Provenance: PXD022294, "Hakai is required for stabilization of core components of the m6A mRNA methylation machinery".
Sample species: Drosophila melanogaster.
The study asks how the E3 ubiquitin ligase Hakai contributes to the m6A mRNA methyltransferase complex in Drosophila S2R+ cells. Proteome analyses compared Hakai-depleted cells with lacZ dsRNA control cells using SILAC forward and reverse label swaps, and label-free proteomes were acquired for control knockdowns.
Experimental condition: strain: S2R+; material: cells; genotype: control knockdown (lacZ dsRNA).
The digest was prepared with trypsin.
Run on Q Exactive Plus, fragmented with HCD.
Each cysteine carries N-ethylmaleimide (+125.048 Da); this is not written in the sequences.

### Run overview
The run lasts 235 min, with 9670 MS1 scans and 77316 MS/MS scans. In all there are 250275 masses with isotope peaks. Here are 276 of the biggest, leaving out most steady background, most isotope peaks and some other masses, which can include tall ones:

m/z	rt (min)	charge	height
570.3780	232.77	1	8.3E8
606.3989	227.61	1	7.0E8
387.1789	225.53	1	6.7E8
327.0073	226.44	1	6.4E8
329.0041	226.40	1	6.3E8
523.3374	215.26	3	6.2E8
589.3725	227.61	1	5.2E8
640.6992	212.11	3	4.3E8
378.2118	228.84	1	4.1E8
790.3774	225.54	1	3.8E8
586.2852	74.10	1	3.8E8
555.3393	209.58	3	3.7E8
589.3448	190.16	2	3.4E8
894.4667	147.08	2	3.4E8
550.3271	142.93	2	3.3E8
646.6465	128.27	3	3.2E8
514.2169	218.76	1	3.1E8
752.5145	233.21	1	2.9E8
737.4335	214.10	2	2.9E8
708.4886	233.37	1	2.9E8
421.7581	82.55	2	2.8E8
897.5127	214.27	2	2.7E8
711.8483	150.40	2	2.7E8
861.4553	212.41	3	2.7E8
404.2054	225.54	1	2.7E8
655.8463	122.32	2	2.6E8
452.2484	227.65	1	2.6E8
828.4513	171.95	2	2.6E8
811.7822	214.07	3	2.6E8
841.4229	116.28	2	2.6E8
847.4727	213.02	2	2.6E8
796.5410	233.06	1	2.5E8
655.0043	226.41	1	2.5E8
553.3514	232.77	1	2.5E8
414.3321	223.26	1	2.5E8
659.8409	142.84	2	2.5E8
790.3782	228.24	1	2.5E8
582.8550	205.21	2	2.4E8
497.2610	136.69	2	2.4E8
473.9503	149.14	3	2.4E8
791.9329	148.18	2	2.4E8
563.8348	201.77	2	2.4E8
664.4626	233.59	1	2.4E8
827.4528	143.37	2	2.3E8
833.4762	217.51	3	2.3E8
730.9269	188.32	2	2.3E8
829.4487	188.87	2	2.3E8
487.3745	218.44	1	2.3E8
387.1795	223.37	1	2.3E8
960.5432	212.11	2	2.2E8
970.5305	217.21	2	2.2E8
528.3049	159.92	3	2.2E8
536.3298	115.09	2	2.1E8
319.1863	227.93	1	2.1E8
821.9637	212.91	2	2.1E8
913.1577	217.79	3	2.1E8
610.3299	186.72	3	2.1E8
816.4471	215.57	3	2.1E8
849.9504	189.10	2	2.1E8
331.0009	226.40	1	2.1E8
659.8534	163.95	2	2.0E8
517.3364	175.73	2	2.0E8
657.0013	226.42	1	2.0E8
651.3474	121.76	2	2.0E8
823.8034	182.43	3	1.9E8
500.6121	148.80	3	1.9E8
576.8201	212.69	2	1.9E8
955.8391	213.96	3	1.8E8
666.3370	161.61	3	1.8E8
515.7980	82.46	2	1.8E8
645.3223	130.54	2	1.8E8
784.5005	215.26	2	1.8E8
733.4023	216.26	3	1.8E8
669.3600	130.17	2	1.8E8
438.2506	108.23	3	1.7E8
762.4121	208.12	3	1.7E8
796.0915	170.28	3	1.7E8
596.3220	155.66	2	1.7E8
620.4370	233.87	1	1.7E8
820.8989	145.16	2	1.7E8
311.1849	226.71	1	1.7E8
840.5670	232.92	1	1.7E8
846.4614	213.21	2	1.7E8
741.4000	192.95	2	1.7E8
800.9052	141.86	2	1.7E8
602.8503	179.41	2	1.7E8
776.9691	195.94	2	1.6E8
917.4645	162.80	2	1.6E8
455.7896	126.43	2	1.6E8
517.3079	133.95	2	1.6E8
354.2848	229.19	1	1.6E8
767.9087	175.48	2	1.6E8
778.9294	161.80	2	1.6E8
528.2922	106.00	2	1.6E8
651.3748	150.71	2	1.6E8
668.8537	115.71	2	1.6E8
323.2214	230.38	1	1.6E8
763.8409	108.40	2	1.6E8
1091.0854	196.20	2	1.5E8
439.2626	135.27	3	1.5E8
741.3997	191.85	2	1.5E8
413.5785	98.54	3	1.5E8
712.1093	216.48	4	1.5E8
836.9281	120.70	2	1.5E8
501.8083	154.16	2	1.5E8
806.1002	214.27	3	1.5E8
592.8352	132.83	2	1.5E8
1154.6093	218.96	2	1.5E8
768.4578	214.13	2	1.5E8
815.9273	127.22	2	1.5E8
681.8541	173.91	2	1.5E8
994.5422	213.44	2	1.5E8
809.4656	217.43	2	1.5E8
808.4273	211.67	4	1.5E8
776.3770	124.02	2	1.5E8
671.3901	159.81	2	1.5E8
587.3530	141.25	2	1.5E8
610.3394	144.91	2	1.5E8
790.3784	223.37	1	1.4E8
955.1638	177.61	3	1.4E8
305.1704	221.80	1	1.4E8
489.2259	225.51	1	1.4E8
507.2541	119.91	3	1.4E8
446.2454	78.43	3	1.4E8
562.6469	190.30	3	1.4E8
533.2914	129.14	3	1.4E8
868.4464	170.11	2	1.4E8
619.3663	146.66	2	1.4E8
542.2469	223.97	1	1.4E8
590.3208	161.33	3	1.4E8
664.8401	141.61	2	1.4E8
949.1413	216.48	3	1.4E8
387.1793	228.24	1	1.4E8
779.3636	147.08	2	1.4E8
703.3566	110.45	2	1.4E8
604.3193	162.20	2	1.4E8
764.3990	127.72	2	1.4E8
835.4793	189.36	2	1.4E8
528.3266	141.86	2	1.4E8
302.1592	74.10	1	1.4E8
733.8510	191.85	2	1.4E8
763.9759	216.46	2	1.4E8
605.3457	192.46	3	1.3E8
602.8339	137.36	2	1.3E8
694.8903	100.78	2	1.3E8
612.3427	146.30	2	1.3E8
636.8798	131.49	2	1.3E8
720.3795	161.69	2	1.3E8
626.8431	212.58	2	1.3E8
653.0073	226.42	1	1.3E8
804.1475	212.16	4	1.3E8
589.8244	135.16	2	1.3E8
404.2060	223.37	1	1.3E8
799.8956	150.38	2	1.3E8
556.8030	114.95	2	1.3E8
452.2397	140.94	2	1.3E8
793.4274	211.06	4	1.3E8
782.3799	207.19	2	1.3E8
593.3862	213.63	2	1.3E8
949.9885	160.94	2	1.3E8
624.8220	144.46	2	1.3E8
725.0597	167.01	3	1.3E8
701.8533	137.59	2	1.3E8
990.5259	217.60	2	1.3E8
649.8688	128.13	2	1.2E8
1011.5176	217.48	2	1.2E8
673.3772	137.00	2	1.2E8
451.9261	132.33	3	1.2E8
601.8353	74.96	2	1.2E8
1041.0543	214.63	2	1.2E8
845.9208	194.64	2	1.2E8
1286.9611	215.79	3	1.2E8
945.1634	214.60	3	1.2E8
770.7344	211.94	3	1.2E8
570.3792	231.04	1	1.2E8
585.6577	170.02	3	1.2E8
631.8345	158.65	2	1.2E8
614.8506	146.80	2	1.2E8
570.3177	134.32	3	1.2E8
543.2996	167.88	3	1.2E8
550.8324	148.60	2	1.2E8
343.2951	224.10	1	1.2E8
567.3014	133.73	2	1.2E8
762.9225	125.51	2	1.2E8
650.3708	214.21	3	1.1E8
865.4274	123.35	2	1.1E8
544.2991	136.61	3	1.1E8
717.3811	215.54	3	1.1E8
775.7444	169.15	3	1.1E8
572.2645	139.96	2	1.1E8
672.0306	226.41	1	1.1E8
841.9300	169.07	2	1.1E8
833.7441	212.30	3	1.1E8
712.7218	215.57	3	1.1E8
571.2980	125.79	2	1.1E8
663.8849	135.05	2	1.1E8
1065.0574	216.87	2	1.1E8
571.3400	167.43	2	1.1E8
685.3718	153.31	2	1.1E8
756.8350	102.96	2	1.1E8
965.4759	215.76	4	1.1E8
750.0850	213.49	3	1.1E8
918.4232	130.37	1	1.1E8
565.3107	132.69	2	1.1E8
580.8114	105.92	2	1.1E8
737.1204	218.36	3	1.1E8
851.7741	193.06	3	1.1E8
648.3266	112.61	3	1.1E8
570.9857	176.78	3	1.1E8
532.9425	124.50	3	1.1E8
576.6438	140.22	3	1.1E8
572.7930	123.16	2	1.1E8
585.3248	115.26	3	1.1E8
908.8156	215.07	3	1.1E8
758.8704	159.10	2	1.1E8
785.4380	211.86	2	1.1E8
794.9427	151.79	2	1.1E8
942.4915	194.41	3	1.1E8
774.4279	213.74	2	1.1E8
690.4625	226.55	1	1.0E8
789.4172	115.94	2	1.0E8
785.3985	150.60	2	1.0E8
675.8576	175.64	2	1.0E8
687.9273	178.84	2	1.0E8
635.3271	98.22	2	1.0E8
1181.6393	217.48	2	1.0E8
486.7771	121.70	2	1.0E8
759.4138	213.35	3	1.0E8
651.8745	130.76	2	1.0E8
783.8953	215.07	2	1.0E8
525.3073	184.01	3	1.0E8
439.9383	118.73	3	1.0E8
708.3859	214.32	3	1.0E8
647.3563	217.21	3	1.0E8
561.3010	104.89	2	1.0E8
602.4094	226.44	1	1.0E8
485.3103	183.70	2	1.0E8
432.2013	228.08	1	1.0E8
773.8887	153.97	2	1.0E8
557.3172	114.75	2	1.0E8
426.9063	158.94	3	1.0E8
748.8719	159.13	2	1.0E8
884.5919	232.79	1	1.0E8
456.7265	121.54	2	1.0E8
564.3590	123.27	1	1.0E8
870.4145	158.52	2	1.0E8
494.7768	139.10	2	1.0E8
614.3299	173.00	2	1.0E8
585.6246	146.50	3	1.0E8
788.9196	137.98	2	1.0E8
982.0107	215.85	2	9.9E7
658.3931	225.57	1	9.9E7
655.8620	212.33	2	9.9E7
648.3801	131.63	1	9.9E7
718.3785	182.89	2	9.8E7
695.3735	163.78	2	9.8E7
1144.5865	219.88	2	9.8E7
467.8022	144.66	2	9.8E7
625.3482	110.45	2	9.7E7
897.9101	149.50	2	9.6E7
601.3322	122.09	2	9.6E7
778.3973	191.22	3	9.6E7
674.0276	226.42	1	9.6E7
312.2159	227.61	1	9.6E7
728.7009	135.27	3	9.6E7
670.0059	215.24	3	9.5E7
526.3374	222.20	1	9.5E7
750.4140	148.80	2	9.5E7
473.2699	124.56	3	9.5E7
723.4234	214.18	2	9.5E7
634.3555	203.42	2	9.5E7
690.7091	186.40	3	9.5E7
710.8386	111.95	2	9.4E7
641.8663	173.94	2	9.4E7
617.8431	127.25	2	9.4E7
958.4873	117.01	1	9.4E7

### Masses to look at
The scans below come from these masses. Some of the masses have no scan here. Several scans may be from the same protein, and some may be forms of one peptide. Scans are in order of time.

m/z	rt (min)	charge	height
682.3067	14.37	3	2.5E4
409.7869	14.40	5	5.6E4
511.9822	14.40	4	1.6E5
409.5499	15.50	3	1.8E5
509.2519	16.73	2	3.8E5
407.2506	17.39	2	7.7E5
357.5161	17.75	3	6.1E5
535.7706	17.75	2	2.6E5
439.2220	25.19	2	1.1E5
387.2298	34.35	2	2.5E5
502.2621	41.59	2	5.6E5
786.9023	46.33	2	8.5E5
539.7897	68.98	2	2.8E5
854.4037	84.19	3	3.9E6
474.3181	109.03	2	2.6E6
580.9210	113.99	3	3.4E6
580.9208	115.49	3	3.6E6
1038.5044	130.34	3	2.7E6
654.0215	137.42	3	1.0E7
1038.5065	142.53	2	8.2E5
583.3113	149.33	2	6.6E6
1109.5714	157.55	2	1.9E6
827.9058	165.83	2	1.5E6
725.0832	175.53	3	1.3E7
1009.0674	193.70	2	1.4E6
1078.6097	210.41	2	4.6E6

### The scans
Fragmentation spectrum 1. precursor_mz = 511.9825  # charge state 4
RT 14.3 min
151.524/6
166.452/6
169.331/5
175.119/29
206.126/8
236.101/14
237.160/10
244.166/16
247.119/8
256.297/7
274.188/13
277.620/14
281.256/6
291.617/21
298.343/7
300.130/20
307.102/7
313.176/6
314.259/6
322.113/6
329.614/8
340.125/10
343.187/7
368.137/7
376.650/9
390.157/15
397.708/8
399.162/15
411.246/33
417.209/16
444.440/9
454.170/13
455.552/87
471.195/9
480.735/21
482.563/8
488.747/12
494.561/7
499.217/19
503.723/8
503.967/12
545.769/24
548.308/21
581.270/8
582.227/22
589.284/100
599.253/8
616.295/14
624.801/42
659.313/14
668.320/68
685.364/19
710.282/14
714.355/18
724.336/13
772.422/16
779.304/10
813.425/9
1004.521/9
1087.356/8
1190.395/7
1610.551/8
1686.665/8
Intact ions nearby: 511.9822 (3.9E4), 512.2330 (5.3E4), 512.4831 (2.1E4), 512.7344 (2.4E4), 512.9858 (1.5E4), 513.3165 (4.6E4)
Peak annotations: 175.12 -> y1 +R | 274.19 -> y2 +V | 411.25 -> y3 +H | 206.13 -> y3^2 | 548.31 -> y4 +H | 685.36 -> y5 +H | 343.19 -> y5^2 | 813.43 -> y6 +Q | 488.75 -> y7^2 +Y | 545.77 -> y8^2 +N | 589.28 -> y9^2 +S | 624.80 -> y10^2 +A | 668.32 -> y11^2 +S | 340.13 -> b3 +DSH | 454.17 -> b4 +N | 582.23 -> b5 +Q | 291.62 -> b5^2 | 710.28 -> b6 +Q | 399.16 -> b7^2 +S | 616.30 -> y10-NH3^2 | 659.31 -> y11-H2O^2 | 322.11 -> b3-H2O | 779.30 -> b7-H2O | 390.16 -> b7-H2O^2
Proposed peptide: DSHNQQSASNYQHHHVR
Conf.: near certain, 99%
Other contenders: -
From: Zinc finger protein swm (swm, Q9VIV2)

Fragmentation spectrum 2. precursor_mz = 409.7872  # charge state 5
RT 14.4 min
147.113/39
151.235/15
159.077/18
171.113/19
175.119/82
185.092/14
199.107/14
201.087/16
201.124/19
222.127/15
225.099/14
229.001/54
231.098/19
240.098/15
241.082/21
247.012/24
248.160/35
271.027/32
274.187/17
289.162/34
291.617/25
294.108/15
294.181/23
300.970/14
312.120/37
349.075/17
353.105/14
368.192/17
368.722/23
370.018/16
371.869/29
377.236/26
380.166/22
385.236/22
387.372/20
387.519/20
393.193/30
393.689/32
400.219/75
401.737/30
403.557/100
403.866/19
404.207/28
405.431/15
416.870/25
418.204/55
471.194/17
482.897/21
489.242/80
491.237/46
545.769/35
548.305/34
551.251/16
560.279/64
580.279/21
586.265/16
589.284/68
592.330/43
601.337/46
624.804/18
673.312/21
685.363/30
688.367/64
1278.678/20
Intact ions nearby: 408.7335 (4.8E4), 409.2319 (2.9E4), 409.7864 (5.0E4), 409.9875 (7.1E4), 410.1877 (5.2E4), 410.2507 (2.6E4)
Same neutral mass as scan 1, in a different charge state and at about the same time. The peaks in common include that scan's b5^2, y1, y2, y4, y5, y8^2, y9^2 and y10^2.
Peak annotations: 175.12 -> y1 +R | 274.19 -> y2 +V | 548.31 -> y4 +HH | 685.36 -> y5 +H | 545.77 -> y8^2 +NYQ | 589.28 -> y9^2 +S | 393.19 -> y9^3 | 624.80 -> y10^2 +A | 416.87 -> y10^3 | 291.62 -> b5^2 | 580.28 -> y9-H2O^2
Proposed peptide: DSHNQQSASNYQHHHVR
Conf.: near certain, 99%
Other contenders: -
From: Zinc finger protein swm (swm, Q9VIV2)

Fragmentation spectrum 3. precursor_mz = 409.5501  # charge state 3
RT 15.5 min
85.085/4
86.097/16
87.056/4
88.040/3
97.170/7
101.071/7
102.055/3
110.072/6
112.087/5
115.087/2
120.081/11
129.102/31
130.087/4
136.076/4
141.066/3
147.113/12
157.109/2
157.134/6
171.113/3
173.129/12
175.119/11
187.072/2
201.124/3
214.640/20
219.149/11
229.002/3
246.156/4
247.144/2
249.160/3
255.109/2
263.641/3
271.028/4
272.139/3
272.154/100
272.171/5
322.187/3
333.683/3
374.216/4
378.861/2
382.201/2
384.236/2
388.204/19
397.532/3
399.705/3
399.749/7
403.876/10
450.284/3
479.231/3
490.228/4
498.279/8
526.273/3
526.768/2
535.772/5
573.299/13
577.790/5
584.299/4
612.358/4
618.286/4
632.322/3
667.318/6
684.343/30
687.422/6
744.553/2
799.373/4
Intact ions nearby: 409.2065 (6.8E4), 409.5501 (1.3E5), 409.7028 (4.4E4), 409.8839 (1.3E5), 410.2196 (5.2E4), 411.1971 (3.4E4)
Peak annotations: 175.12 -> y1 +R | 272.17 -> y2 +P | 214.64 -> y3^2 +R | 272.15 -> y4^2 +D | 479.23 -> y9^2 | 535.77 -> y10^2 +I | 384.24 -> b4 | 498.28 -> b5 +N | 684.34 -> b7 +AD | 799.37 -> b8 +D | 526.77 -> b10^2 +RP | 157.11 -> y1-H2O | 526.27 -> y4-NH3 | 263.64 -> y4-NH3^2 | 667.32 -> b7-NH3 | 403.88 -> precursor-NH3^3 | 171.11 -> int. IG | 187.07 -> int. AD | 86.10 -> immonium L/I | 87.06 -> immonium N | 88.04 -> immonium D | 112.09 -> immonium R-NH3
Proposed peptide: RIGGNADDRPR
Conf.: near certain, 99%
Other contenders: -
From: Zinc finger protein swm (swm, Q9VIV2)

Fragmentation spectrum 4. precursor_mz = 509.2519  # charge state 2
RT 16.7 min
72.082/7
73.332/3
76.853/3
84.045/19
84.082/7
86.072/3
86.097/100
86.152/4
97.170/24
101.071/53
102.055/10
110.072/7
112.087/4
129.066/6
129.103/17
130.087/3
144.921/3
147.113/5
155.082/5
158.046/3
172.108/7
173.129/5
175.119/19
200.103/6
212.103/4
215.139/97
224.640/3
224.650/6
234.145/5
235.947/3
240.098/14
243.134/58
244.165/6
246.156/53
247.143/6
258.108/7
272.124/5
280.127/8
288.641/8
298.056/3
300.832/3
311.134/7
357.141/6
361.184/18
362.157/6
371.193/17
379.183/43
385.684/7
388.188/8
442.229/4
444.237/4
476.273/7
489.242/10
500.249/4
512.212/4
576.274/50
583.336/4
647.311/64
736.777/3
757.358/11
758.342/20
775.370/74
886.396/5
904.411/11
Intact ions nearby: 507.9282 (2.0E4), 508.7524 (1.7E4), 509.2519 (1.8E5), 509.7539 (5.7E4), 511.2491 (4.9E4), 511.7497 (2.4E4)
Peak annotations: 175.12 -> y1 +R | 246.16 -> y2 +A | 361.18 -> y3 +D | 489.24 -> y4 +Q | 576.27 -> y5 +S | 288.64 -> y5^2 | 647.31 -> y6 +A | 775.37 -> y7 +Q | 388.19 -> y7^2 | 904.41 -> y8 +E | 243.13 -> b2 +LE | 371.19 -> b3 +Q | 442.23 -> b4 +A | 280.13 -> y5-NH3^2 | 757.36 -> y7-H2O | 758.34 -> y7-NH3 | 379.18 -> y7-H2O^2 | 886.40 -> y8-H2O | 215.14 -> a2 | 500.25 -> precursor-H2O^2 | 172.11 -> int. QA-CO | 200.10 -> int. QA | 240.10 -> int. EQ-H2O | 258.11 -> int. EQ | 84.05 -> immonium E-H2O | 86.10 -> immonium L/I | 101.07 -> immonium Q | 102.06 -> immonium E | 112.09 -> immonium R-NH3
Proposed peptide: LEQASQDAR
Conf.: near certain, 99%
Other contenders: -
From: Zinc finger protein swm (swm, Q9VIV2)

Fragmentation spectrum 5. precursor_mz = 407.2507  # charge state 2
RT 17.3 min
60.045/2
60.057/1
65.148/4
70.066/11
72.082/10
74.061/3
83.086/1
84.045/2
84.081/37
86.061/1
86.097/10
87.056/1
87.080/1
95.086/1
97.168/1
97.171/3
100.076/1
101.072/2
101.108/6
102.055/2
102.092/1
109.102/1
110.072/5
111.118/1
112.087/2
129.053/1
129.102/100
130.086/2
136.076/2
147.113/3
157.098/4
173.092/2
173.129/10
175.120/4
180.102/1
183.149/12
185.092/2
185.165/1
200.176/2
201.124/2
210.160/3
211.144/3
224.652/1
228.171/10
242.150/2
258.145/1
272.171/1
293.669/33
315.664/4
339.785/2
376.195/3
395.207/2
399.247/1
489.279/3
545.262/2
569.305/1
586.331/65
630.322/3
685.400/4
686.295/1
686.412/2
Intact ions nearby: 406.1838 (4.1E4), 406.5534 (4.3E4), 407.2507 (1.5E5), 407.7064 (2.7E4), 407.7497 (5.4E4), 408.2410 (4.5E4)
Peak annotations: 175.12 -> y1 +R | 376.20 -> y3 +NS | 489.28 -> y4 +I | 586.33 -> y5 +P | 293.67 -> y5^2 | 685.40 -> y6 +V | 228.17 -> b2 +KV | 569.31 -> y5-NH3 | 210.16 -> b2-H2O | 211.14 -> b2-NH3 | 101.11 -> a1 | 200.18 -> a2 | 60.05 -> immonium S | 70.07 -> immonium P | 72.08 -> immonium V | 84.08 -> immonium K-NH3 | 86.10 -> immonium L/I | 87.06 -> immonium N | 112.09 -> immonium R-NH3
Proposed peptide: KVPINSR
Conf.: very likely, 85%
Other contenders: -
From: Zinc finger protein swm (swm, Q9VIV2)

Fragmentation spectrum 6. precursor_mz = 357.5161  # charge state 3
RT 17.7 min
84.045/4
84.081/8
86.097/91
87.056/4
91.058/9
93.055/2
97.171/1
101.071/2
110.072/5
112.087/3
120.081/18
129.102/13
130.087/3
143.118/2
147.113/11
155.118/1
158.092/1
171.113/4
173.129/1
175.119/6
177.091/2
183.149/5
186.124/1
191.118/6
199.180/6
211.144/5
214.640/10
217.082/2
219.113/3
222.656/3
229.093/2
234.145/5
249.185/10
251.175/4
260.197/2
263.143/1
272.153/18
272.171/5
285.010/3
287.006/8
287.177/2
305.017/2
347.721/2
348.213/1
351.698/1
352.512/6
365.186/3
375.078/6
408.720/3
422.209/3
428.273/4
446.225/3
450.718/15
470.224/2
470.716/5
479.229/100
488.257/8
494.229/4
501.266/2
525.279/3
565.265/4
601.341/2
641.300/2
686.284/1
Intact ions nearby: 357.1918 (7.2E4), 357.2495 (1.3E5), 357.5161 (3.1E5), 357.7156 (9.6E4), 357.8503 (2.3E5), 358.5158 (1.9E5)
Compared with scan 3, the neutral mass is about 156.10 Da lighter. The peaks in common include scan 3's y1, y2, y3^2, y4^2 and y9^2.
Peak annotations: 175.12 -> y1 +R | 272.17 -> y2 +P | 428.27 -> y3 +R | 214.64 -> y3^2 | 272.15 -> y4^2 +D | 365.19 -> y6^2 +AD | 422.21 -> y7^2 +N | 450.72 -> y8^2 +G | 479.23 -> y9^2 +G | 171.11 -> b2 +IG | 158.09 -> y1-NH3 | 641.30 -> y5-NH3 | 470.22 -> y9-H2O^2 | 470.72 -> y9-NH3^2 | 143.12 -> a2 | 229.09 -> int. GGN | 86.10 -> immonium L/I | 87.06 -> immonium N | 112.09 -> immonium R-NH3
Proposed peptide: IGGNADDRPR
Conf.: near certain, 99%
Other contenders: -
From: Zinc finger protein swm (swm, Q9VIV2)

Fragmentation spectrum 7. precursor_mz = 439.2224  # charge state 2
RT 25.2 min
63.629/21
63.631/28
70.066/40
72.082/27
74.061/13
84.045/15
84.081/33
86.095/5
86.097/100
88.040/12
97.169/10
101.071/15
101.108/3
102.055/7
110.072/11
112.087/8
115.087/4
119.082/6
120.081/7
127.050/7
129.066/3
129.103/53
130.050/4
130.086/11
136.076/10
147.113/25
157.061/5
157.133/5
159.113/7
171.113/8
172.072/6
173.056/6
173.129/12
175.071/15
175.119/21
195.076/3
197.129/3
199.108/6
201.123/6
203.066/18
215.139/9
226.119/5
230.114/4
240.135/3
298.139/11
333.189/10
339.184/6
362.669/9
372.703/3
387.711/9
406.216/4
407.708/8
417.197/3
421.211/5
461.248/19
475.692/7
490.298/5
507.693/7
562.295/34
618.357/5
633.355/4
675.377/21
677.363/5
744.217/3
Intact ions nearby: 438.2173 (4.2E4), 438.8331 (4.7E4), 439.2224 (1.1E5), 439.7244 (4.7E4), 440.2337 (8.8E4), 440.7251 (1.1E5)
Peak annotations: 175.12 -> y1 +R | 333.19 -> y3 +AS | 461.25 -> y4 +Q | 562.30 -> y5 +T | 675.38 -> y6 +L | 203.07 -> b2 +DS | 417.20 -> b4 +LT | 372.70 -> y7-H2O^2 | 298.14 -> b3-H2O | 88.04 -> a1 | 175.07 -> a2 | 74.06 -> immonium T | 84.05 -> immonium Q-NH3 | 86.10 -> immonium L/I | 101.07 -> immonium Q | 112.09 -> immonium R-NH3
Proposed peptide: DSLTQASR
Conf.: near certain, 98%
Other contenders: -
From: RH03791p (CG4887, Q8SZM4)

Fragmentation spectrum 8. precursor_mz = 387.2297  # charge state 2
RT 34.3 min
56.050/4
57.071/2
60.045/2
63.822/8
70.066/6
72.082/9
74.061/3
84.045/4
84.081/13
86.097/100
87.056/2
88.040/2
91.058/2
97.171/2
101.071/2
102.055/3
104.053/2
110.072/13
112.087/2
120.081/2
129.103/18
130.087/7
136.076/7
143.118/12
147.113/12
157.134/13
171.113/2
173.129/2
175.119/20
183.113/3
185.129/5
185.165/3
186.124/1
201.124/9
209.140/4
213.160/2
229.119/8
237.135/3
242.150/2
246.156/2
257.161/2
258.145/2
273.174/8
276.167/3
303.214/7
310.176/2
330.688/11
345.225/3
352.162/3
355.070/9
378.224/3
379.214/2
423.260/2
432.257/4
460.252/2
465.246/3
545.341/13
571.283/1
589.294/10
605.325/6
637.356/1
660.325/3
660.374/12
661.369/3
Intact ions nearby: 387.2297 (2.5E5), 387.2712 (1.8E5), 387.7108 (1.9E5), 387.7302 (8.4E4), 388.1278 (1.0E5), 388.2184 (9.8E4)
Peak annotations: 175.12 -> y1 +R | 345.23 -> y3 +GL | 432.26 -> y4 +S | 545.34 -> y5 +L | 273.17 -> y5^2 | 660.37 -> y6 +D | 330.69 -> y6^2 | 229.12 -> b2 +ID | 201.12 -> a2 | 378.22 -> precursor-H2O^2 | 143.12 -> int. GL-CO | 171.11 -> int. GL | 258.15 -> int. LSG | 60.05 -> immonium S | 86.10 -> immonium L/I | 88.04 -> immonium D | 112.09 -> immonium R-NH3
Proposed peptide: IDLSGLR
Conf.: very likely, 90%
Other contenders: -
From: Uncharacterized protein, isoform A (CG11008, Q9VU16)

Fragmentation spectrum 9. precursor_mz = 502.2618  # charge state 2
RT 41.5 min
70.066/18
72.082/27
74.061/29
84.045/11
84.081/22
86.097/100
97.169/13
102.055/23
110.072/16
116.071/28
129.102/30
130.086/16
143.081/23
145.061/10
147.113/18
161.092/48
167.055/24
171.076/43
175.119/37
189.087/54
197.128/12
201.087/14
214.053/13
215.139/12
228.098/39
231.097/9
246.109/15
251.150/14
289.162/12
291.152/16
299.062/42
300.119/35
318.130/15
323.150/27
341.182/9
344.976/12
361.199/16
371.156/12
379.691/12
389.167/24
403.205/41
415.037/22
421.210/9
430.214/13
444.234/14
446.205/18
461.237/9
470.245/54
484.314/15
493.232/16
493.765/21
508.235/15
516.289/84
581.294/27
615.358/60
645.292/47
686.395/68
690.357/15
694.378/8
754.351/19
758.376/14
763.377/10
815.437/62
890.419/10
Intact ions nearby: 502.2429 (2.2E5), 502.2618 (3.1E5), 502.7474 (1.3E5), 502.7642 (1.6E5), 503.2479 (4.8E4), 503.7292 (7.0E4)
Peak annotations: 175.12 -> y1 +R | 289.16 -> y2 +N | 403.21 -> y3 +N | 516.29 -> y4 +L | 615.36 -> y5 +V | 686.40 -> y6 +A | 815.44 -> y7 +E | 189.09 -> b2 +ST | 318.13 -> b3 +E | 389.17 -> b4 +A | 171.08 -> b2-H2O | 300.12 -> b3-H2O | 371.16 -> b4-H2O | 161.09 -> a2 | 201.09 -> int. EA | 231.10 -> int. TE | 72.08 -> immonium V | 74.06 -> immonium T | 84.05 -> immonium E-H2O | 86.10 -> immonium L/I | 102.06 -> immonium E
Proposed peptide: STEAVLNNR
Conf.: near certain, 99%
Other contenders: -
From: Zinc finger protein swm (swm, Q9VIV2)
Probably co-isolated: GSTIHM[Oxidation]WR (2+, m/z 502.24): 145.06 -> b2 | 246.11 -> b3 | 361.20 -> y2 | 508.24 -> y3 | 645.29 -> y4 | 758.38 -> y5

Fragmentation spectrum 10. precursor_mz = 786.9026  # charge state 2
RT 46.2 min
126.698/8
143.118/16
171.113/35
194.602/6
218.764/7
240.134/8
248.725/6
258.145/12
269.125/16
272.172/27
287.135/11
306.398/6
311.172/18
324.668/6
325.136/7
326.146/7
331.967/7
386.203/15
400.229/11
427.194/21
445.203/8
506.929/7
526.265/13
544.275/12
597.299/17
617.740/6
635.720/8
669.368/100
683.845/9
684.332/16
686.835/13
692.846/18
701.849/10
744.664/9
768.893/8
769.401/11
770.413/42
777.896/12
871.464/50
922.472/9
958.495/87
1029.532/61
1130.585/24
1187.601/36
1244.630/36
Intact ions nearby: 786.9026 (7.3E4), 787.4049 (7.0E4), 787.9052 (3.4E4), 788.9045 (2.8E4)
Peak annotations: no assignments
Proposed peptide: none found

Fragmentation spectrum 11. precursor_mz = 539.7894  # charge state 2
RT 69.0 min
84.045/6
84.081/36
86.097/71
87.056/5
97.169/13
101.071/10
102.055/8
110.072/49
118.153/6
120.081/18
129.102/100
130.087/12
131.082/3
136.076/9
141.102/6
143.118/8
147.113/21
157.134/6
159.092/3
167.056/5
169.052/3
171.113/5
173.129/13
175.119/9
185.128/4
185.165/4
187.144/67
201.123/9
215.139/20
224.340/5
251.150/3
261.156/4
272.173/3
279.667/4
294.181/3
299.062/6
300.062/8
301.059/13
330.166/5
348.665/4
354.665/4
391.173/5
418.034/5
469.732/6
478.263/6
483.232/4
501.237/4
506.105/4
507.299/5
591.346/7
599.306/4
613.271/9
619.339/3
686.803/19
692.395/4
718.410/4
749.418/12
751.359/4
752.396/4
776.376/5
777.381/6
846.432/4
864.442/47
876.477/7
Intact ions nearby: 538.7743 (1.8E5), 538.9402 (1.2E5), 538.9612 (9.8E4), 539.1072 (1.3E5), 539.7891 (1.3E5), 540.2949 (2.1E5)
Peak annotations: 175.12 -> y1 +R | 478.26 -> y4 +TTT | 591.35 -> y5 +L | 692.40 -> y6 +T | 749.42 -> y7 +G | 864.44 -> y8 +D | 215.14 -> b2 +TL | 330.17 -> b3 +D | 846.43 -> y8-H2O | 187.14 -> a2 | 86.10 -> immonium L/I
Proposed peptide: TLDGTLTTTR
Conf.: near certain, 99%
Other contenders: -
From: Uncharacterized protein, isoform A (CG11008, Q9VU16)

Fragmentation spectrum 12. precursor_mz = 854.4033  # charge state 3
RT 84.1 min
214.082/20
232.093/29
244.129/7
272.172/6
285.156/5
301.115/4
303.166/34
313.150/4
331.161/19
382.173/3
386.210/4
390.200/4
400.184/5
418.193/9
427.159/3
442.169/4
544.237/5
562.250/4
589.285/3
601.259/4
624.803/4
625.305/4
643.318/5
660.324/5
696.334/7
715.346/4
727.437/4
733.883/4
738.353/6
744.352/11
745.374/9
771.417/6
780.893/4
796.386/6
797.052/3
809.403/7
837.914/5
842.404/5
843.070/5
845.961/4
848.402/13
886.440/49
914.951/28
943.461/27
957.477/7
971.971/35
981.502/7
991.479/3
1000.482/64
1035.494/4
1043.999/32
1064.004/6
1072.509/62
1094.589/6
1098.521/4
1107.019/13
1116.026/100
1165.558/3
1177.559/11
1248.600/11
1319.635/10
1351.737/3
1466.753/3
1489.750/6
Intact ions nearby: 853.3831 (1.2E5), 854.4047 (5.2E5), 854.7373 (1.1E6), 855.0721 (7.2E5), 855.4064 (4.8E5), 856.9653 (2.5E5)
Peak annotations: 272.17 -> y2 +PR | 643.32 -> y5 +ENQ | 771.42 -> y6 +K | 386.21 -> y6^2 | 886.44 -> y7 +D | 957.48 -> y8 +A | 1177.56 -> y10 +GY | 589.29 -> y10^2 | 1248.60 -> y11 +A | 624.80 -> y11^2 | 1319.64 -> y12 +A | 660.32 -> y12^2 | 1489.75 -> y14 +GL | 745.37 -> y14^2 | 780.89 -> y15^2 +A | 809.40 -> y16^2 +G | 837.91 -> y17^2 +G | 914.95 -> y19^2 +GP | 943.46 -> y20^2 +G | 971.97 -> y21^2 +G | 1000.48 -> y22^2 +G | 1044.00 -> y23^2 +S | 1072.51 -> y24^2 +G | 1116.03 -> y25^2 +S | 1165.56 -> y26^2 +V | 796.39 -> y27^3 +G | 232.09 -> b3 +SSG | 331.16 -> b4 +V | 418.19 -> b5 +S | 562.25 -> b7 +GS | 625.31 -> y5-H2O | 991.48 -> y22-H2O^2 | 1035.49 -> y23-NH3^2 | 1064.00 -> y24-NH3^2 | 1107.02 -> y25-H2O^2 | 214.08 -> b3-H2O | 313.15 -> b4-H2O | 400.18 -> b5-H2O | 544.24 -> b7-H2O | 601.26 -> b8-H2O | 303.17 -> a4 | 390.20 -> a5 | 848.40 -> precursor-H2O^3 | 244.13 -> int. DK
Proposed peptide: SSGVSGSGGGGPGGAGLAAGYADKENQPR
Conf.: near certain, 99%
Other contenders: -
From: Zinc finger protein swm (swm, Q9VIV2)

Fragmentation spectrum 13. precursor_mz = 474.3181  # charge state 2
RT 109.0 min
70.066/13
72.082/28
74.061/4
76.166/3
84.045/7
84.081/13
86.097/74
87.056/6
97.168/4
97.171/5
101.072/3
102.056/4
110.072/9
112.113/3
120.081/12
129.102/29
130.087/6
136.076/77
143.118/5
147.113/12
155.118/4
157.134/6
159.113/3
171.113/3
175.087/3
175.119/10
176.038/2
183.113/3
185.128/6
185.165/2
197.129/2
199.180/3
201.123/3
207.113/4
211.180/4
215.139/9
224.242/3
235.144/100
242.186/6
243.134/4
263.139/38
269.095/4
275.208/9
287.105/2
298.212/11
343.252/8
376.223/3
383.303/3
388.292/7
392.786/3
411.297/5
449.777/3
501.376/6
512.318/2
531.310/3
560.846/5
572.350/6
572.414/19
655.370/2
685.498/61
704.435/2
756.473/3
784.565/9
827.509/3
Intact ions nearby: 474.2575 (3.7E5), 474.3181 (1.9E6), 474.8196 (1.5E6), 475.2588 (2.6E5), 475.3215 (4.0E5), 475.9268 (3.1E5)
Peak annotations: 147.11 -> y1 +K | 275.21 -> y2 +K | 388.29 -> y3 +L | 501.38 -> y4 +L | 572.41 -> y5 +A | 685.50 -> y6 +I | 343.25 -> y6^2 | 784.57 -> y7 +V | 392.79 -> y7^2 | 263.14 -> b2 +YV | 376.22 -> b3 +I | 129.10 -> y1-H2O | 130.09 -> y1-NH3 | 235.14 -> a2 | 157.13 -> int. IA-CO | 185.13 -> int. IA | 242.19 -> int. LK | 298.21 -> int. IAL | 411.30 -> int. IALL | 72.08 -> immonium V | 84.08 -> immonium K-NH3 | 86.10 -> immonium L/I | 136.08 -> immonium Y
Proposed peptide: YVIALLKK
Conf.: near certain, 99%
Other contenders: -
From: Zinc finger protein swm (swm, Q9VIV2)

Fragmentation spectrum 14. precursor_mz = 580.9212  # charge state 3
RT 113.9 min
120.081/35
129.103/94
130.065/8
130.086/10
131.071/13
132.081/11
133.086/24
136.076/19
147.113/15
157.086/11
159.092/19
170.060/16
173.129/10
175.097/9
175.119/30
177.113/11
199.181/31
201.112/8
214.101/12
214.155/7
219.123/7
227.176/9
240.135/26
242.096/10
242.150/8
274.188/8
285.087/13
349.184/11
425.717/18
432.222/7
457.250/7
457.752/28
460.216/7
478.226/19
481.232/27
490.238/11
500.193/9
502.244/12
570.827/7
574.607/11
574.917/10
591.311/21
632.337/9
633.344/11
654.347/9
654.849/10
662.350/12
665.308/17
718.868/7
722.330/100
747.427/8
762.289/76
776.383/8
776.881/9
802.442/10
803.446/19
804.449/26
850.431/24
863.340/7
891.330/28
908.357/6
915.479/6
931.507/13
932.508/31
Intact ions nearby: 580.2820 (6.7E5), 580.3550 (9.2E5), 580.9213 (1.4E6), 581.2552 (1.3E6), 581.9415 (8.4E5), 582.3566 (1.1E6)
Peak annotations: 175.12 -> y1 +R | 274.19 -> y2 +V | 502.24 -> y3 +C | 665.31 -> y4 +Y | 722.33 -> y5 +G | 850.43 -> y6 +K | 425.72 -> y6^2 | 490.24 -> y7^2 +E | 500.19 -> b3 +CRD | 762.29 -> b5 +FD | 891.33 -> b6 +E | 481.23 -> y7-H2O^2 | 863.34 -> a6 | 574.92 -> precursor-H2O^3 | 120.08 -> immonium F | 136.08 -> immonium Y
Proposed peptide: CRDFDEKGYCVR
Conf.: near certain, 99%
Other contenders: -
From: Zinc finger protein swm (swm, Q9VIV2)

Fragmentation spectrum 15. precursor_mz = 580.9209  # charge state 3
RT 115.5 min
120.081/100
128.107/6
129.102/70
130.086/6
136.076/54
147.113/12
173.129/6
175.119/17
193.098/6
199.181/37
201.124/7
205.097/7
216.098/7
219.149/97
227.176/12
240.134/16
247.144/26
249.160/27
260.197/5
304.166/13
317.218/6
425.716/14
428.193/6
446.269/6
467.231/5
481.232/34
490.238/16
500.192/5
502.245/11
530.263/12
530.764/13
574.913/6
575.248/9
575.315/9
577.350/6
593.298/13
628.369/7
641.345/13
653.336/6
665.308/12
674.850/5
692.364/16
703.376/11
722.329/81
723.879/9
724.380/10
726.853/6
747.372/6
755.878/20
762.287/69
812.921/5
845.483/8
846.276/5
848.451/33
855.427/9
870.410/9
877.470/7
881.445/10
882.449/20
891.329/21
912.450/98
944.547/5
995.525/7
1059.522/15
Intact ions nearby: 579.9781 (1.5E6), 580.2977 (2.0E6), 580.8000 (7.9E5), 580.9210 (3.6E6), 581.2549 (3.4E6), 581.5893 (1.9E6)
The same precursor as scan 14, but 2 min later. The peaks in common include that scan's b5, b6, y1, y3, y4, y5, y6^2 and y7^2.
Peak annotations: 175.12 -> y1 +R | 502.25 -> y3 +CV | 665.31 -> y4 +Y | 722.33 -> y5 +G | 425.72 -> y6^2 +K | 490.24 -> y7^2 +E | 500.19 -> b3 +CRD | 762.29 -> b5 +FD | 891.33 -> b6 +E | 481.23 -> y7-H2O^2 | 574.91 -> precursor-H2O^3 | 575.25 -> precursor-NH3^3 | 120.08 -> immonium F | 136.08 -> immonium Y
Proposed peptide: CRDFDEKGYCVR
Conf.: near certain, 99%
Other contenders: -
From: Zinc finger protein swm (swm, Q9VIV2)
Probably co-isolated: VFGYVM[Oxidation]EGLK (2+, m/z 579.80): 147.11 -> y1 | 247.14 -> b2 | 260.20 -> y2 | 304.17 -> b3 | 317.22 -> y3 | 467.23 -> b4 | 593.30 -> y5 | 692.36 -> y6 | 855.43 -> y7 | 912.45 -> y8 | 1059.52 -> y9

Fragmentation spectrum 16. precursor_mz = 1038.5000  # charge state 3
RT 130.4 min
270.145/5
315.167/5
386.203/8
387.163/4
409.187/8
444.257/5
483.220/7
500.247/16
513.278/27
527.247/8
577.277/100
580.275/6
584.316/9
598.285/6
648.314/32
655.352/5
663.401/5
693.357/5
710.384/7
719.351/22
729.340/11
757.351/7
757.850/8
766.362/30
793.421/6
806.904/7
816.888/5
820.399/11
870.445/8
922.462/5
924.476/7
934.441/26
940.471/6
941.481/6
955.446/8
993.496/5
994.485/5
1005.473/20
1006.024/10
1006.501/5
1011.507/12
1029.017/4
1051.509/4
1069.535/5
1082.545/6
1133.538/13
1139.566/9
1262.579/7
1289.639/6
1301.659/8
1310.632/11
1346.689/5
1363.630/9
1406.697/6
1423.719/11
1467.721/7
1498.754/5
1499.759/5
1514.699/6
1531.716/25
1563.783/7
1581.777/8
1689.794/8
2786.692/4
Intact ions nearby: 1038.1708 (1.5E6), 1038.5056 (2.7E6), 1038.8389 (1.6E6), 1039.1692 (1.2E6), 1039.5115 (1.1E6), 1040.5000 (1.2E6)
Peak annotations: 409.19 -> y3 +SM[Oxidation]R | 577.28 -> y5 +PA | 648.31 -> y6 +A | 719.35 -> y7 +A | 820.40 -> y8 +T | 934.44 -> y9 +N | 1005.47 -> y10 +A | 1133.54 -> y11 +Q | 1262.58 -> y12 +E | 1363.63 -> y13 +T | 1531.72 -> y15 +PA | 766.36 -> y15^2 | 816.89 -> y16^2 +T | 1689.79 -> y17 +G | 1051.51 -> y22^2 | 315.17 -> b3 +ISN | 386.20 -> b4 +A | 500.25 -> b5 +N | 710.38 -> b7 +PL | 940.47 -> b9 +TE | 1011.51 -> b10 +A | 1139.57 -> b12 +GA | 1310.63 -> b14 +GN | 1423.72 -> b15 +I | 1581.78 -> b17 +GT | 513.28 -> y5-CH4SO | 584.32 -> y6-CH4SO | 655.35 -> y7-CH4SO | 870.45 -> y9-CH4SO | 941.48 -> y10-CH4SO | 1069.54 -> y11-CH4SO | 1467.72 -> y15-CH4SO | 1514.70 -> y15-NH3 | 757.35 -> y15-H2O^2 | 757.85 -> y15-NH3^2 | 483.22 -> b5-NH3 | 580.28 -> b6-NH3 | 693.36 -> b7-NH3 | 793.42 -> b8-H2O | 922.46 -> b9-H2O | 993.50 -> b10-H2O | 994.49 -> b10-NH3 | 1406.70 -> b15-NH3 | 1563.78 -> b17-H2O | 270.15 -> int. TPA | 387.16 -> int. SNAN | 527.25 -> int. PATEQ | 598.29 -> int. PATEQA
Proposed peptide: ISNANPLTEAGAGNIGTPATEQANTAAPASM[Oxidation]R selected as M+1
Conf.: near certain, 98%
Other contenders: -
From: Zinc finger protein swm (swm, Q9VIV2)

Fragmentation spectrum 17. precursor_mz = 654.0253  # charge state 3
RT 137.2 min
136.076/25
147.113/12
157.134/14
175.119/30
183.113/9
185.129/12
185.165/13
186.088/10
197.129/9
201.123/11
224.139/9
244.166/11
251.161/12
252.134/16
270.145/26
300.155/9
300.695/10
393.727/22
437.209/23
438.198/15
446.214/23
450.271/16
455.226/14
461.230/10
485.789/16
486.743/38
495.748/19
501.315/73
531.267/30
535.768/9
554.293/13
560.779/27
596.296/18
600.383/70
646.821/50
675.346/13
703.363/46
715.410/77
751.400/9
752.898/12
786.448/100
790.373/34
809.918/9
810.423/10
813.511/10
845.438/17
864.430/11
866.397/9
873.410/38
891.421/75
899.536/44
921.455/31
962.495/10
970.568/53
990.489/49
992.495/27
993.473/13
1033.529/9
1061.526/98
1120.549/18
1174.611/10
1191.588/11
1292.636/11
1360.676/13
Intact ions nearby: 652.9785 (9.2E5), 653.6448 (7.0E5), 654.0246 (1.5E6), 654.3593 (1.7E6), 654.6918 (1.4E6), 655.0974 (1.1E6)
Peak annotations: 175.12 -> y1 +R | 501.32 -> y4 +PTK | 251.16 -> y4^2 | 600.38 -> y5 +V | 300.70 -> y5^2 | 715.41 -> y6 +D | 786.45 -> y7 +A | 393.73 -> y7^2 | 899.54 -> y8 +I | 450.27 -> y8^2 | 970.57 -> y9 +A | 485.79 -> y9^2 | 675.35 -> b5 | 790.37 -> b6 +D | 891.42 -> b7 +T | 446.21 -> b7^2 | 990.49 -> b8 +V | 495.75 -> b8^2 | 1061.53 -> b9 +A | 531.27 -> b9^2 | 1174.61 -> b10 +I | 1360.68 -> b12 +AD | 873.41 -> b7-H2O | 437.21 -> b7-H2O^2 | 486.74 -> b8-H2O^2 | 962.50 -> a8 | 1033.53 -> a9 | 157.13 -> int. AI-CO | 183.11 -> int. TV-H2O | 185.13 -> int. AI | 197.13 -> int. VP | 201.12 -> int. TV | 300.16 -> int. IAD
Proposed peptide: RFELEDTVAIADVPTKR
Conf.: very likely, 90%
Other contenders: -
From: Zinc finger protein swm (swm, Q9VIV2)

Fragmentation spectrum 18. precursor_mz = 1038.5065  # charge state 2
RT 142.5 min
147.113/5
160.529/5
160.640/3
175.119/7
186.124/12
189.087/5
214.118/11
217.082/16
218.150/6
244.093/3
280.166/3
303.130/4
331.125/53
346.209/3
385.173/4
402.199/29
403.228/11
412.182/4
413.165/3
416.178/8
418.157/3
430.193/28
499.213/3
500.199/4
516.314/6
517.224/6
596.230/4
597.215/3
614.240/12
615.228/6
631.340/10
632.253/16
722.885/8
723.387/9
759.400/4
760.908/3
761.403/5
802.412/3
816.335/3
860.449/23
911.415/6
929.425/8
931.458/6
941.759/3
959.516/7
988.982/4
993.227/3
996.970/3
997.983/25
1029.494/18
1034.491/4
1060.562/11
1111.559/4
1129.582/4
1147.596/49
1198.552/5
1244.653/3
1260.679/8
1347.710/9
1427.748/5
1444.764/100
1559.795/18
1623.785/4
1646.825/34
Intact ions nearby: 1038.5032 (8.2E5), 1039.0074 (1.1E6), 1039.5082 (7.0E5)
Peak annotations: 147.11 -> y1 +K | 218.15 -> y2 +A | 346.21 -> y3 +Q | 403.23 -> y4 +G | 516.31 -> y5 +L | 631.34 -> y6 +D | 759.40 -> y7 +Q | 860.45 -> y8 +T | 959.52 -> y9 +V | 1060.56 -> y10 +T | 1147.60 -> y11 +S | 1260.68 -> y12 +I | 1347.71 -> y13 +S | 1444.76 -> y14 +P | 722.89 -> y14^2 | 1559.80 -> y15 +D | 1646.83 -> y16 +S | 217.08 -> b2 +SE | 331.13 -> b3 +N | 430.19 -> b4 +V | 517.22 -> b5 +S | 632.25 -> b6 +D | 816.34 -> b8 +PS | 929.43 -> b9 +I | 1129.58 -> y11-H2O | 1427.75 -> y14-NH3 | 412.18 -> b4-H2O | 413.17 -> b4-NH3 | 499.21 -> b5-H2O | 500.20 -> b5-NH3 | 614.24 -> b6-H2O | 615.23 -> b6-NH3 | 911.42 -> b9-H2O | 1198.55 -> b12-H2O | 189.09 -> a2 | 303.13 -> a3 | 402.20 -> a4 | 1029.49 -> precursor-H2O^2 | 186.12 -> int. NV-CO | 214.12 -> int. NV | 244.09 -> int. EN | 416.18 -> int. NVSD | 723.39 -> y14^2 isotope
Proposed peptide: SENVSDPSISTVTQDLGQAK
Conf.: near certain, 99%
Other contenders: -
From: Uncharacterized protein, isoform A (CG11008, Q9VU16)

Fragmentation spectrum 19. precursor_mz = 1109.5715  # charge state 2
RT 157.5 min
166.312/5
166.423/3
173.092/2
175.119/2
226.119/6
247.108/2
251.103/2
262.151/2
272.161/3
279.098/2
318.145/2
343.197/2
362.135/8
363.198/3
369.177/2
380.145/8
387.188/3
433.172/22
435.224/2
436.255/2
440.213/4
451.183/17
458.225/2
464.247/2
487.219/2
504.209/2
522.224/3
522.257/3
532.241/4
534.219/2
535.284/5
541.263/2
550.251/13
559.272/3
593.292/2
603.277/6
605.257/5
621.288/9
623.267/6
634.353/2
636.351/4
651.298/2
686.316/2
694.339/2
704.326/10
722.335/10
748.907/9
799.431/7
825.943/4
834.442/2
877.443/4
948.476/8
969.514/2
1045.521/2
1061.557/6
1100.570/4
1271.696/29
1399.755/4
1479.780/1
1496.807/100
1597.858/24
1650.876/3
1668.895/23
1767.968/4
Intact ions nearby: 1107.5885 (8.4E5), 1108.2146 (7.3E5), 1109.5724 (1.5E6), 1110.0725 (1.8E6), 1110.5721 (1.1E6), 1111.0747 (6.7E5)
Peak annotations: 175.12 -> y1 +R | 262.15 -> y2 +S | 363.20 -> y3 +T | 464.25 -> y4 +T | 535.28 -> y5 +A | 634.35 -> y6 +V | 877.44 -> y8 +NE | 948.48 -> y9 +A | 1061.56 -> y10 +L | 1271.70 -> y12 +PI | 636.35 -> y12^2 | 1399.76 -> y13 +Q | 1496.81 -> y14 +P | 748.91 -> y14^2 | 1597.86 -> y15 +T | 799.43 -> y15^2 | 1668.90 -> y16 +A | 1767.97 -> y17 +V | 279.10 -> b2 +DY | 380.15 -> b3 +T | 451.18 -> b4 +A | 550.25 -> b5 +V | 621.29 -> b6 +A | 722.34 -> b7 +T | 1479.78 -> y14-NH3 | 1650.88 -> y16-H2O | 825.94 -> y16-H2O^2 | 362.14 -> b3-H2O | 433.17 -> b4-H2O | 532.24 -> b5-H2O | 603.28 -> b6-H2O | 704.33 -> b7-H2O | 251.10 -> a2 | 522.26 -> a5 | 593.29 -> a6 | 694.34 -> a7 | 1100.57 -> precursor-H2O^2 | 173.09 -> int. TA | 226.12 -> int. PQ | 272.16 -> int. TAV | 343.20 -> int. TAVA | 435.22 -> int. YTAV | 436.26 -> int. PQPI
Proposed peptide: DYTAVATPQPILANEVATTSR
Conf.: near certain, 99%
Other contenders: -
From: RH03791p (CG4887, Q8SZM4)

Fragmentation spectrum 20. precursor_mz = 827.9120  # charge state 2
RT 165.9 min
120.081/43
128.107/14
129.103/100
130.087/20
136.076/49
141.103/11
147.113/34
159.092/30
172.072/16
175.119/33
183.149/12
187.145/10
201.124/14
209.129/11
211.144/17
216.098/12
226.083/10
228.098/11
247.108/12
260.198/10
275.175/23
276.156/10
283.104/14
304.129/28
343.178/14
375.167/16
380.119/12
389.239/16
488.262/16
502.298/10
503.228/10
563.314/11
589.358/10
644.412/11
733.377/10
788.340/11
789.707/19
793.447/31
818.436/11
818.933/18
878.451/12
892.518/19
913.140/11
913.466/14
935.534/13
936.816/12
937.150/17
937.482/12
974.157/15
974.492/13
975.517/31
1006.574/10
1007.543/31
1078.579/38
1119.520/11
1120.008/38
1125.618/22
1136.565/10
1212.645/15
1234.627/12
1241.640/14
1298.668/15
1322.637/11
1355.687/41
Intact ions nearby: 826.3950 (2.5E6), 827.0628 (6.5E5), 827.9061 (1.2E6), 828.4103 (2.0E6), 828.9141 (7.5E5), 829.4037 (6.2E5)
Peak annotations: 147.11 -> y1 +K | 276.16 -> y2 +E | 389.24 -> y3 +L | 589.36 -> y5 +SI | 793.45 -> y7 +GF | 892.52 -> y8 +V | 1007.54 -> y9 +D | 1078.58 -> y10 +A | 1241.64 -> y11 +Y | 1298.67 -> y12 +G | 1355.69 -> y13 +G | 172.07 -> b2 +GN | 129.10 -> y1-H2O | 130.09 -> y1-NH3 | 733.38 -> y14-H2O^2 | 283.10 -> b3-NH3 | 120.08 -> immonium F | 136.08 -> immonium Y
Proposed peptide: GNQGGYADVGFSILEK
Conf.: very likely, 90%
Other contenders: -
From: RH03791p (CG4887, Q8SZM4)

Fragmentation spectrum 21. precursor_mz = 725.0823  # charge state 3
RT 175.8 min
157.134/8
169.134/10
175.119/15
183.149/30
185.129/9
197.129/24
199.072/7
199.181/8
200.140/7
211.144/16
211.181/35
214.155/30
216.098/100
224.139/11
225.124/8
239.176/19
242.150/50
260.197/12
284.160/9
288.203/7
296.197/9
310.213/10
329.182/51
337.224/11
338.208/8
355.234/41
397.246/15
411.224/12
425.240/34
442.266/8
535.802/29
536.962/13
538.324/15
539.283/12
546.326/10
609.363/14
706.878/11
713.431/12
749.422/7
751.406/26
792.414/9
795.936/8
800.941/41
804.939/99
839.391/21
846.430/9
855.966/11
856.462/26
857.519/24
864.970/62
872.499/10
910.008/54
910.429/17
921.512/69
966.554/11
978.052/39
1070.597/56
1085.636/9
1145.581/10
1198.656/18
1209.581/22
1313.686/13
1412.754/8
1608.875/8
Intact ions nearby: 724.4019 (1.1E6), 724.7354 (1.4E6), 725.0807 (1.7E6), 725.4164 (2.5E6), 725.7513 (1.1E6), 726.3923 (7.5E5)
Peak annotations: 175.12 -> y1 +R | 872.50 -> y9 | 1070.60 -> y11 +PT | 535.80 -> y11^2 | 1198.66 -> y13 +GA | 1313.69 -> y14 +D | 1412.75 -> y15 +V | 706.88 -> y15^2 | 1608.88 -> y17 +PV | 804.94 -> y17^2 | 910.01 -> y19^2 +PI | 966.55 -> y20^2 +I | 242.15 -> b2 +QL | 355.23 -> b3 +I | 795.94 -> y17-H2O^2 | 224.14 -> b2-H2O | 225.12 -> b2-NH3 | 337.22 -> b3-H2O | 338.21 -> b3-NH3 | 1085.64 -> b11-H2O | 214.16 -> a2 | 216.10 -> int. TGG | 296.20 -> int. PVV | 310.21 -> int. IPV | 411.22 -> int. PVVD | 539.28 -> int. PVVDGA
Proposed peptide: QLIPIPVVDGAPTGGVAEVGKR
Conf.: very likely, 90%
Other contenders: -
From: Zinc finger protein swm (swm, Q9VIV2)

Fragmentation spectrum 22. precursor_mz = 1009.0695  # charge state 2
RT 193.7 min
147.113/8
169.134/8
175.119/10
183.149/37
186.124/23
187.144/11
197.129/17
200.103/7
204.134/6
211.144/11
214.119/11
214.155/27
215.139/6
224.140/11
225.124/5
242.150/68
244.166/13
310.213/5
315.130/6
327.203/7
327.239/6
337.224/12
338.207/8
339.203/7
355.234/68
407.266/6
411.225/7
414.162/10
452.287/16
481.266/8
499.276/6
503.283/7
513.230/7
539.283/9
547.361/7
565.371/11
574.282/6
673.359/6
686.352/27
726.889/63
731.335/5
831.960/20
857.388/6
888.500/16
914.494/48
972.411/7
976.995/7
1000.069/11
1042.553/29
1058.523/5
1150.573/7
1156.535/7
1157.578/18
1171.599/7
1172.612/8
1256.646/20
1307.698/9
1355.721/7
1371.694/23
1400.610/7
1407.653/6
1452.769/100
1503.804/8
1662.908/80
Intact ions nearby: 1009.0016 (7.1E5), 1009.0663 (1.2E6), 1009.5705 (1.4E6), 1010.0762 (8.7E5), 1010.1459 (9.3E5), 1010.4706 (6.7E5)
Compared with scan 21, this peptide measures about 156.10 Da lighter. Shared peaks include scan 21's b2 and b3. Shifted by that mass: scan 21's y11 to 914.49 (y10 here), y13 to 1042.55 (y12 here), y14 to 1157.58 (y13 here), y15 to 1256.65 (y14 here), y17 to 1452.77 (y16 here).
Peak annotations: 147.11 -> y1 +K | 204.13 -> y2 +G | 503.28 -> y5 +AEV | 914.49 -> y10 | 1042.55 -> y12 +GA | 1157.58 -> y13 +D | 1256.65 -> y14 +V | 1355.72 -> y15 +V | 1452.77 -> y16 +P | 726.89 -> y16^2 | 1662.91 -> y18 +PI | 831.96 -> y18^2 | 888.50 -> y19^2 +I | 242.15 -> b2 +QL | 355.23 -> b3 +I | 452.29 -> b4 +P | 565.37 -> b5 +I | 186.12 -> y2-H2O | 224.14 -> b2-H2O | 225.12 -> b2-NH3 | 337.22 -> b3-H2O | 338.21 -> b3-NH3 | 547.36 -> b5-H2O | 214.16 -> a2 | 327.24 -> a3 | 1000.07 -> precursor-H2O^2 | 169.13 -> int. PV-CO | 183.15 -> int. IP-CO | 197.13 -> int. PV | 211.14 -> int. IP | 214.12 -> int. GGV | 310.21 -> int. IPV | 407.27 -> int. PIPV | 411.23 -> int. PVVD | 539.28 -> int. PVVDGA
Proposed peptide: QLIPIPVVDGAPTGGVAEVGK
Conf.: near certain, 99%
Other contenders: -
From: Zinc finger protein swm (swm, Q9VIV2)

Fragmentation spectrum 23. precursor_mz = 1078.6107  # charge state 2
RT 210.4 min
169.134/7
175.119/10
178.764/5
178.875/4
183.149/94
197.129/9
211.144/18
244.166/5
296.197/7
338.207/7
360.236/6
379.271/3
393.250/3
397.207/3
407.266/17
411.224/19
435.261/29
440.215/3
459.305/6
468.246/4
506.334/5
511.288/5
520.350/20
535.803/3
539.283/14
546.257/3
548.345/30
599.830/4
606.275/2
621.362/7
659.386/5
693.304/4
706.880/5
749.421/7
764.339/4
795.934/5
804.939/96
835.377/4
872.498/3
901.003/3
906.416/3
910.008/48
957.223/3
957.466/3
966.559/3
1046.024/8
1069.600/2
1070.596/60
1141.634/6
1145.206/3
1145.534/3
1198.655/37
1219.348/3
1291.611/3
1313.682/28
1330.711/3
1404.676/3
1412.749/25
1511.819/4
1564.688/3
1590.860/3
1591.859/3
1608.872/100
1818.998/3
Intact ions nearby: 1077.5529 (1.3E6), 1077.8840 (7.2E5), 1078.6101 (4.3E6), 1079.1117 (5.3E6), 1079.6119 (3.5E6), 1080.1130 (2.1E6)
Relative to scan 21, the neutral mass is about 17.02 Da lighter. Recurring here: that scan's y13, y14, y15, y15^2, y17, y17^2, y19^2 and y20^2. Shifted by that mass: that scan's b3 to 338.21.
Peak annotations: 175.12 -> y1 +R | 360.24 -> y3 +GK | 459.31 -> y4 +V | 659.39 -> y6 +AE | 872.50 -> y9 +GGV | 1070.60 -> y11 +PT | 535.80 -> y11^2 | 1141.63 -> y12 +A | 1198.66 -> y13 +G | 599.83 -> y13^2 | 1313.68 -> y14 +D | 1412.75 -> y15 +V | 706.88 -> y15^2 | 1511.82 -> y16 +V | 1608.87 -> y17 +P | 804.94 -> y17^2 | 1819.00 -> y19 +PI | 910.01 -> y19^2 | 966.56 -> y20^2 +I | 338.21 -> b3 +[Gln->pyro-Glu]-QLI | 435.26 -> b4 +P | 548.35 -> b5 +I | 1590.86 -> y17-H2O | 1591.86 -> y17-NH3 | 795.93 -> y17-H2O^2 | 901.00 -> y19-H2O^2 | 197.13 -> a2 | 407.27 -> a4 | 520.35 -> a5 | 1069.60 -> precursor-H2O^2 | 183.15 -> int. IP-CO | 211.14 -> int. IP | 296.20 -> int. PVV | 411.22 -> int. PVVD | 468.25 -> int. PVVDG | 506.33 -> int. PIPVV | 539.28 -> int. PVVDGA | 621.36 -> int. PIPVVD
Proposed peptide: [Gln->pyro-Glu]-QLIPIPVVDGAPTGGVAEVGKR
Conf.: near certain, 99%
Other contenders: -
From: Zinc finger protein swm (swm, Q9VIV2)

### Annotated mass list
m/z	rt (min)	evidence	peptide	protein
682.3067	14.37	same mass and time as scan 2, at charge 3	DSHNQQSASNYQHHHVR	swm
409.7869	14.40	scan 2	DSHNQQSASNYQHHHVR	swm
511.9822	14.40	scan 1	DSHNQQSASNYQHHHVR	swm
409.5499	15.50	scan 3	RIGGNADDRPR	swm
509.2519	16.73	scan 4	LEQASQDAR	swm
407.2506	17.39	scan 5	KVPINSR	swm
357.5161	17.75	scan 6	IGGNADDRPR	swm
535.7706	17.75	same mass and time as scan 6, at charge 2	IGGNADDRPR	swm
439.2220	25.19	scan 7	DSLTQASR	RH03791p (Q8SZM4)
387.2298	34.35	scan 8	IDLSGLR	Uncharacterized protein, isoform A (Q9VU16)
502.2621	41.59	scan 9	STEAVLNNR	swm
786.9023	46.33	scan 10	unknown	-
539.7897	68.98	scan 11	TLDGTLTTTR	Uncharacterized protein, isoform A (Q9VU16)
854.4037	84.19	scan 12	SSGVSGSGGGGPGGAGLAAGYADKENQPR	swm
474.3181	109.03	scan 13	YVIALLKK	swm
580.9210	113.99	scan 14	CRDFDEKGYCVR	swm
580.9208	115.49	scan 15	CRDFDEKGYCVR	swm
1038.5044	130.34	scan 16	ISNANPLTEAGAGNIGTPATEQANTAAPASM[Oxidation]R selected as M+1	swm
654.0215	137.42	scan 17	RFELEDTVAIADVPTKR	swm
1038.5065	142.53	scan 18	SENVSDPSISTVTQDLGQAK	Uncharacterized protein, isoform A (Q9VU16)
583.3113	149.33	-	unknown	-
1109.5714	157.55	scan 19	DYTAVATPQPILANEVATTSR	RH03791p (Q8SZM4)
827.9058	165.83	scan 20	GNQGGYADVGFSILEK	RH03791p (Q8SZM4)
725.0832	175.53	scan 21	QLIPIPVVDGAPTGGVAEVGKR	swm
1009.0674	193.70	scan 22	QLIPIPVVDGAPTGGVAEVGK	swm
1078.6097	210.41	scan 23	[Gln->pyro-Glu]-QLIPIPVVDGAPTGGVAEVGKR	swm

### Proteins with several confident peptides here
- Scans 1, 2, 3, 4, 5, 6, 9, 12, 13, 14, 15, 16, 17, 21, 22 and 23: 13 peptides of Zinc finger protein swm (swm, Q9VIV2). These scans cover residues 31-38, 140-148, 180-196, 204-232, 300-310, 369-380, 502-547, 618-626 and 680-711 of its 1062 residues.
- Scans 7, 19 and 20: 3 peptides of RH03791p (CG4887, Q8SZM4). These scans cover residues 427-434 and 737-773 of its 1004 residues.
- Scans 8, 11 and 18: 3 peptides of Uncharacterized protein, isoform A (CG11008, Q9VU16). These scans cover residues 316-322, 1668-1687 and 2578-2587 of its 2730 residues.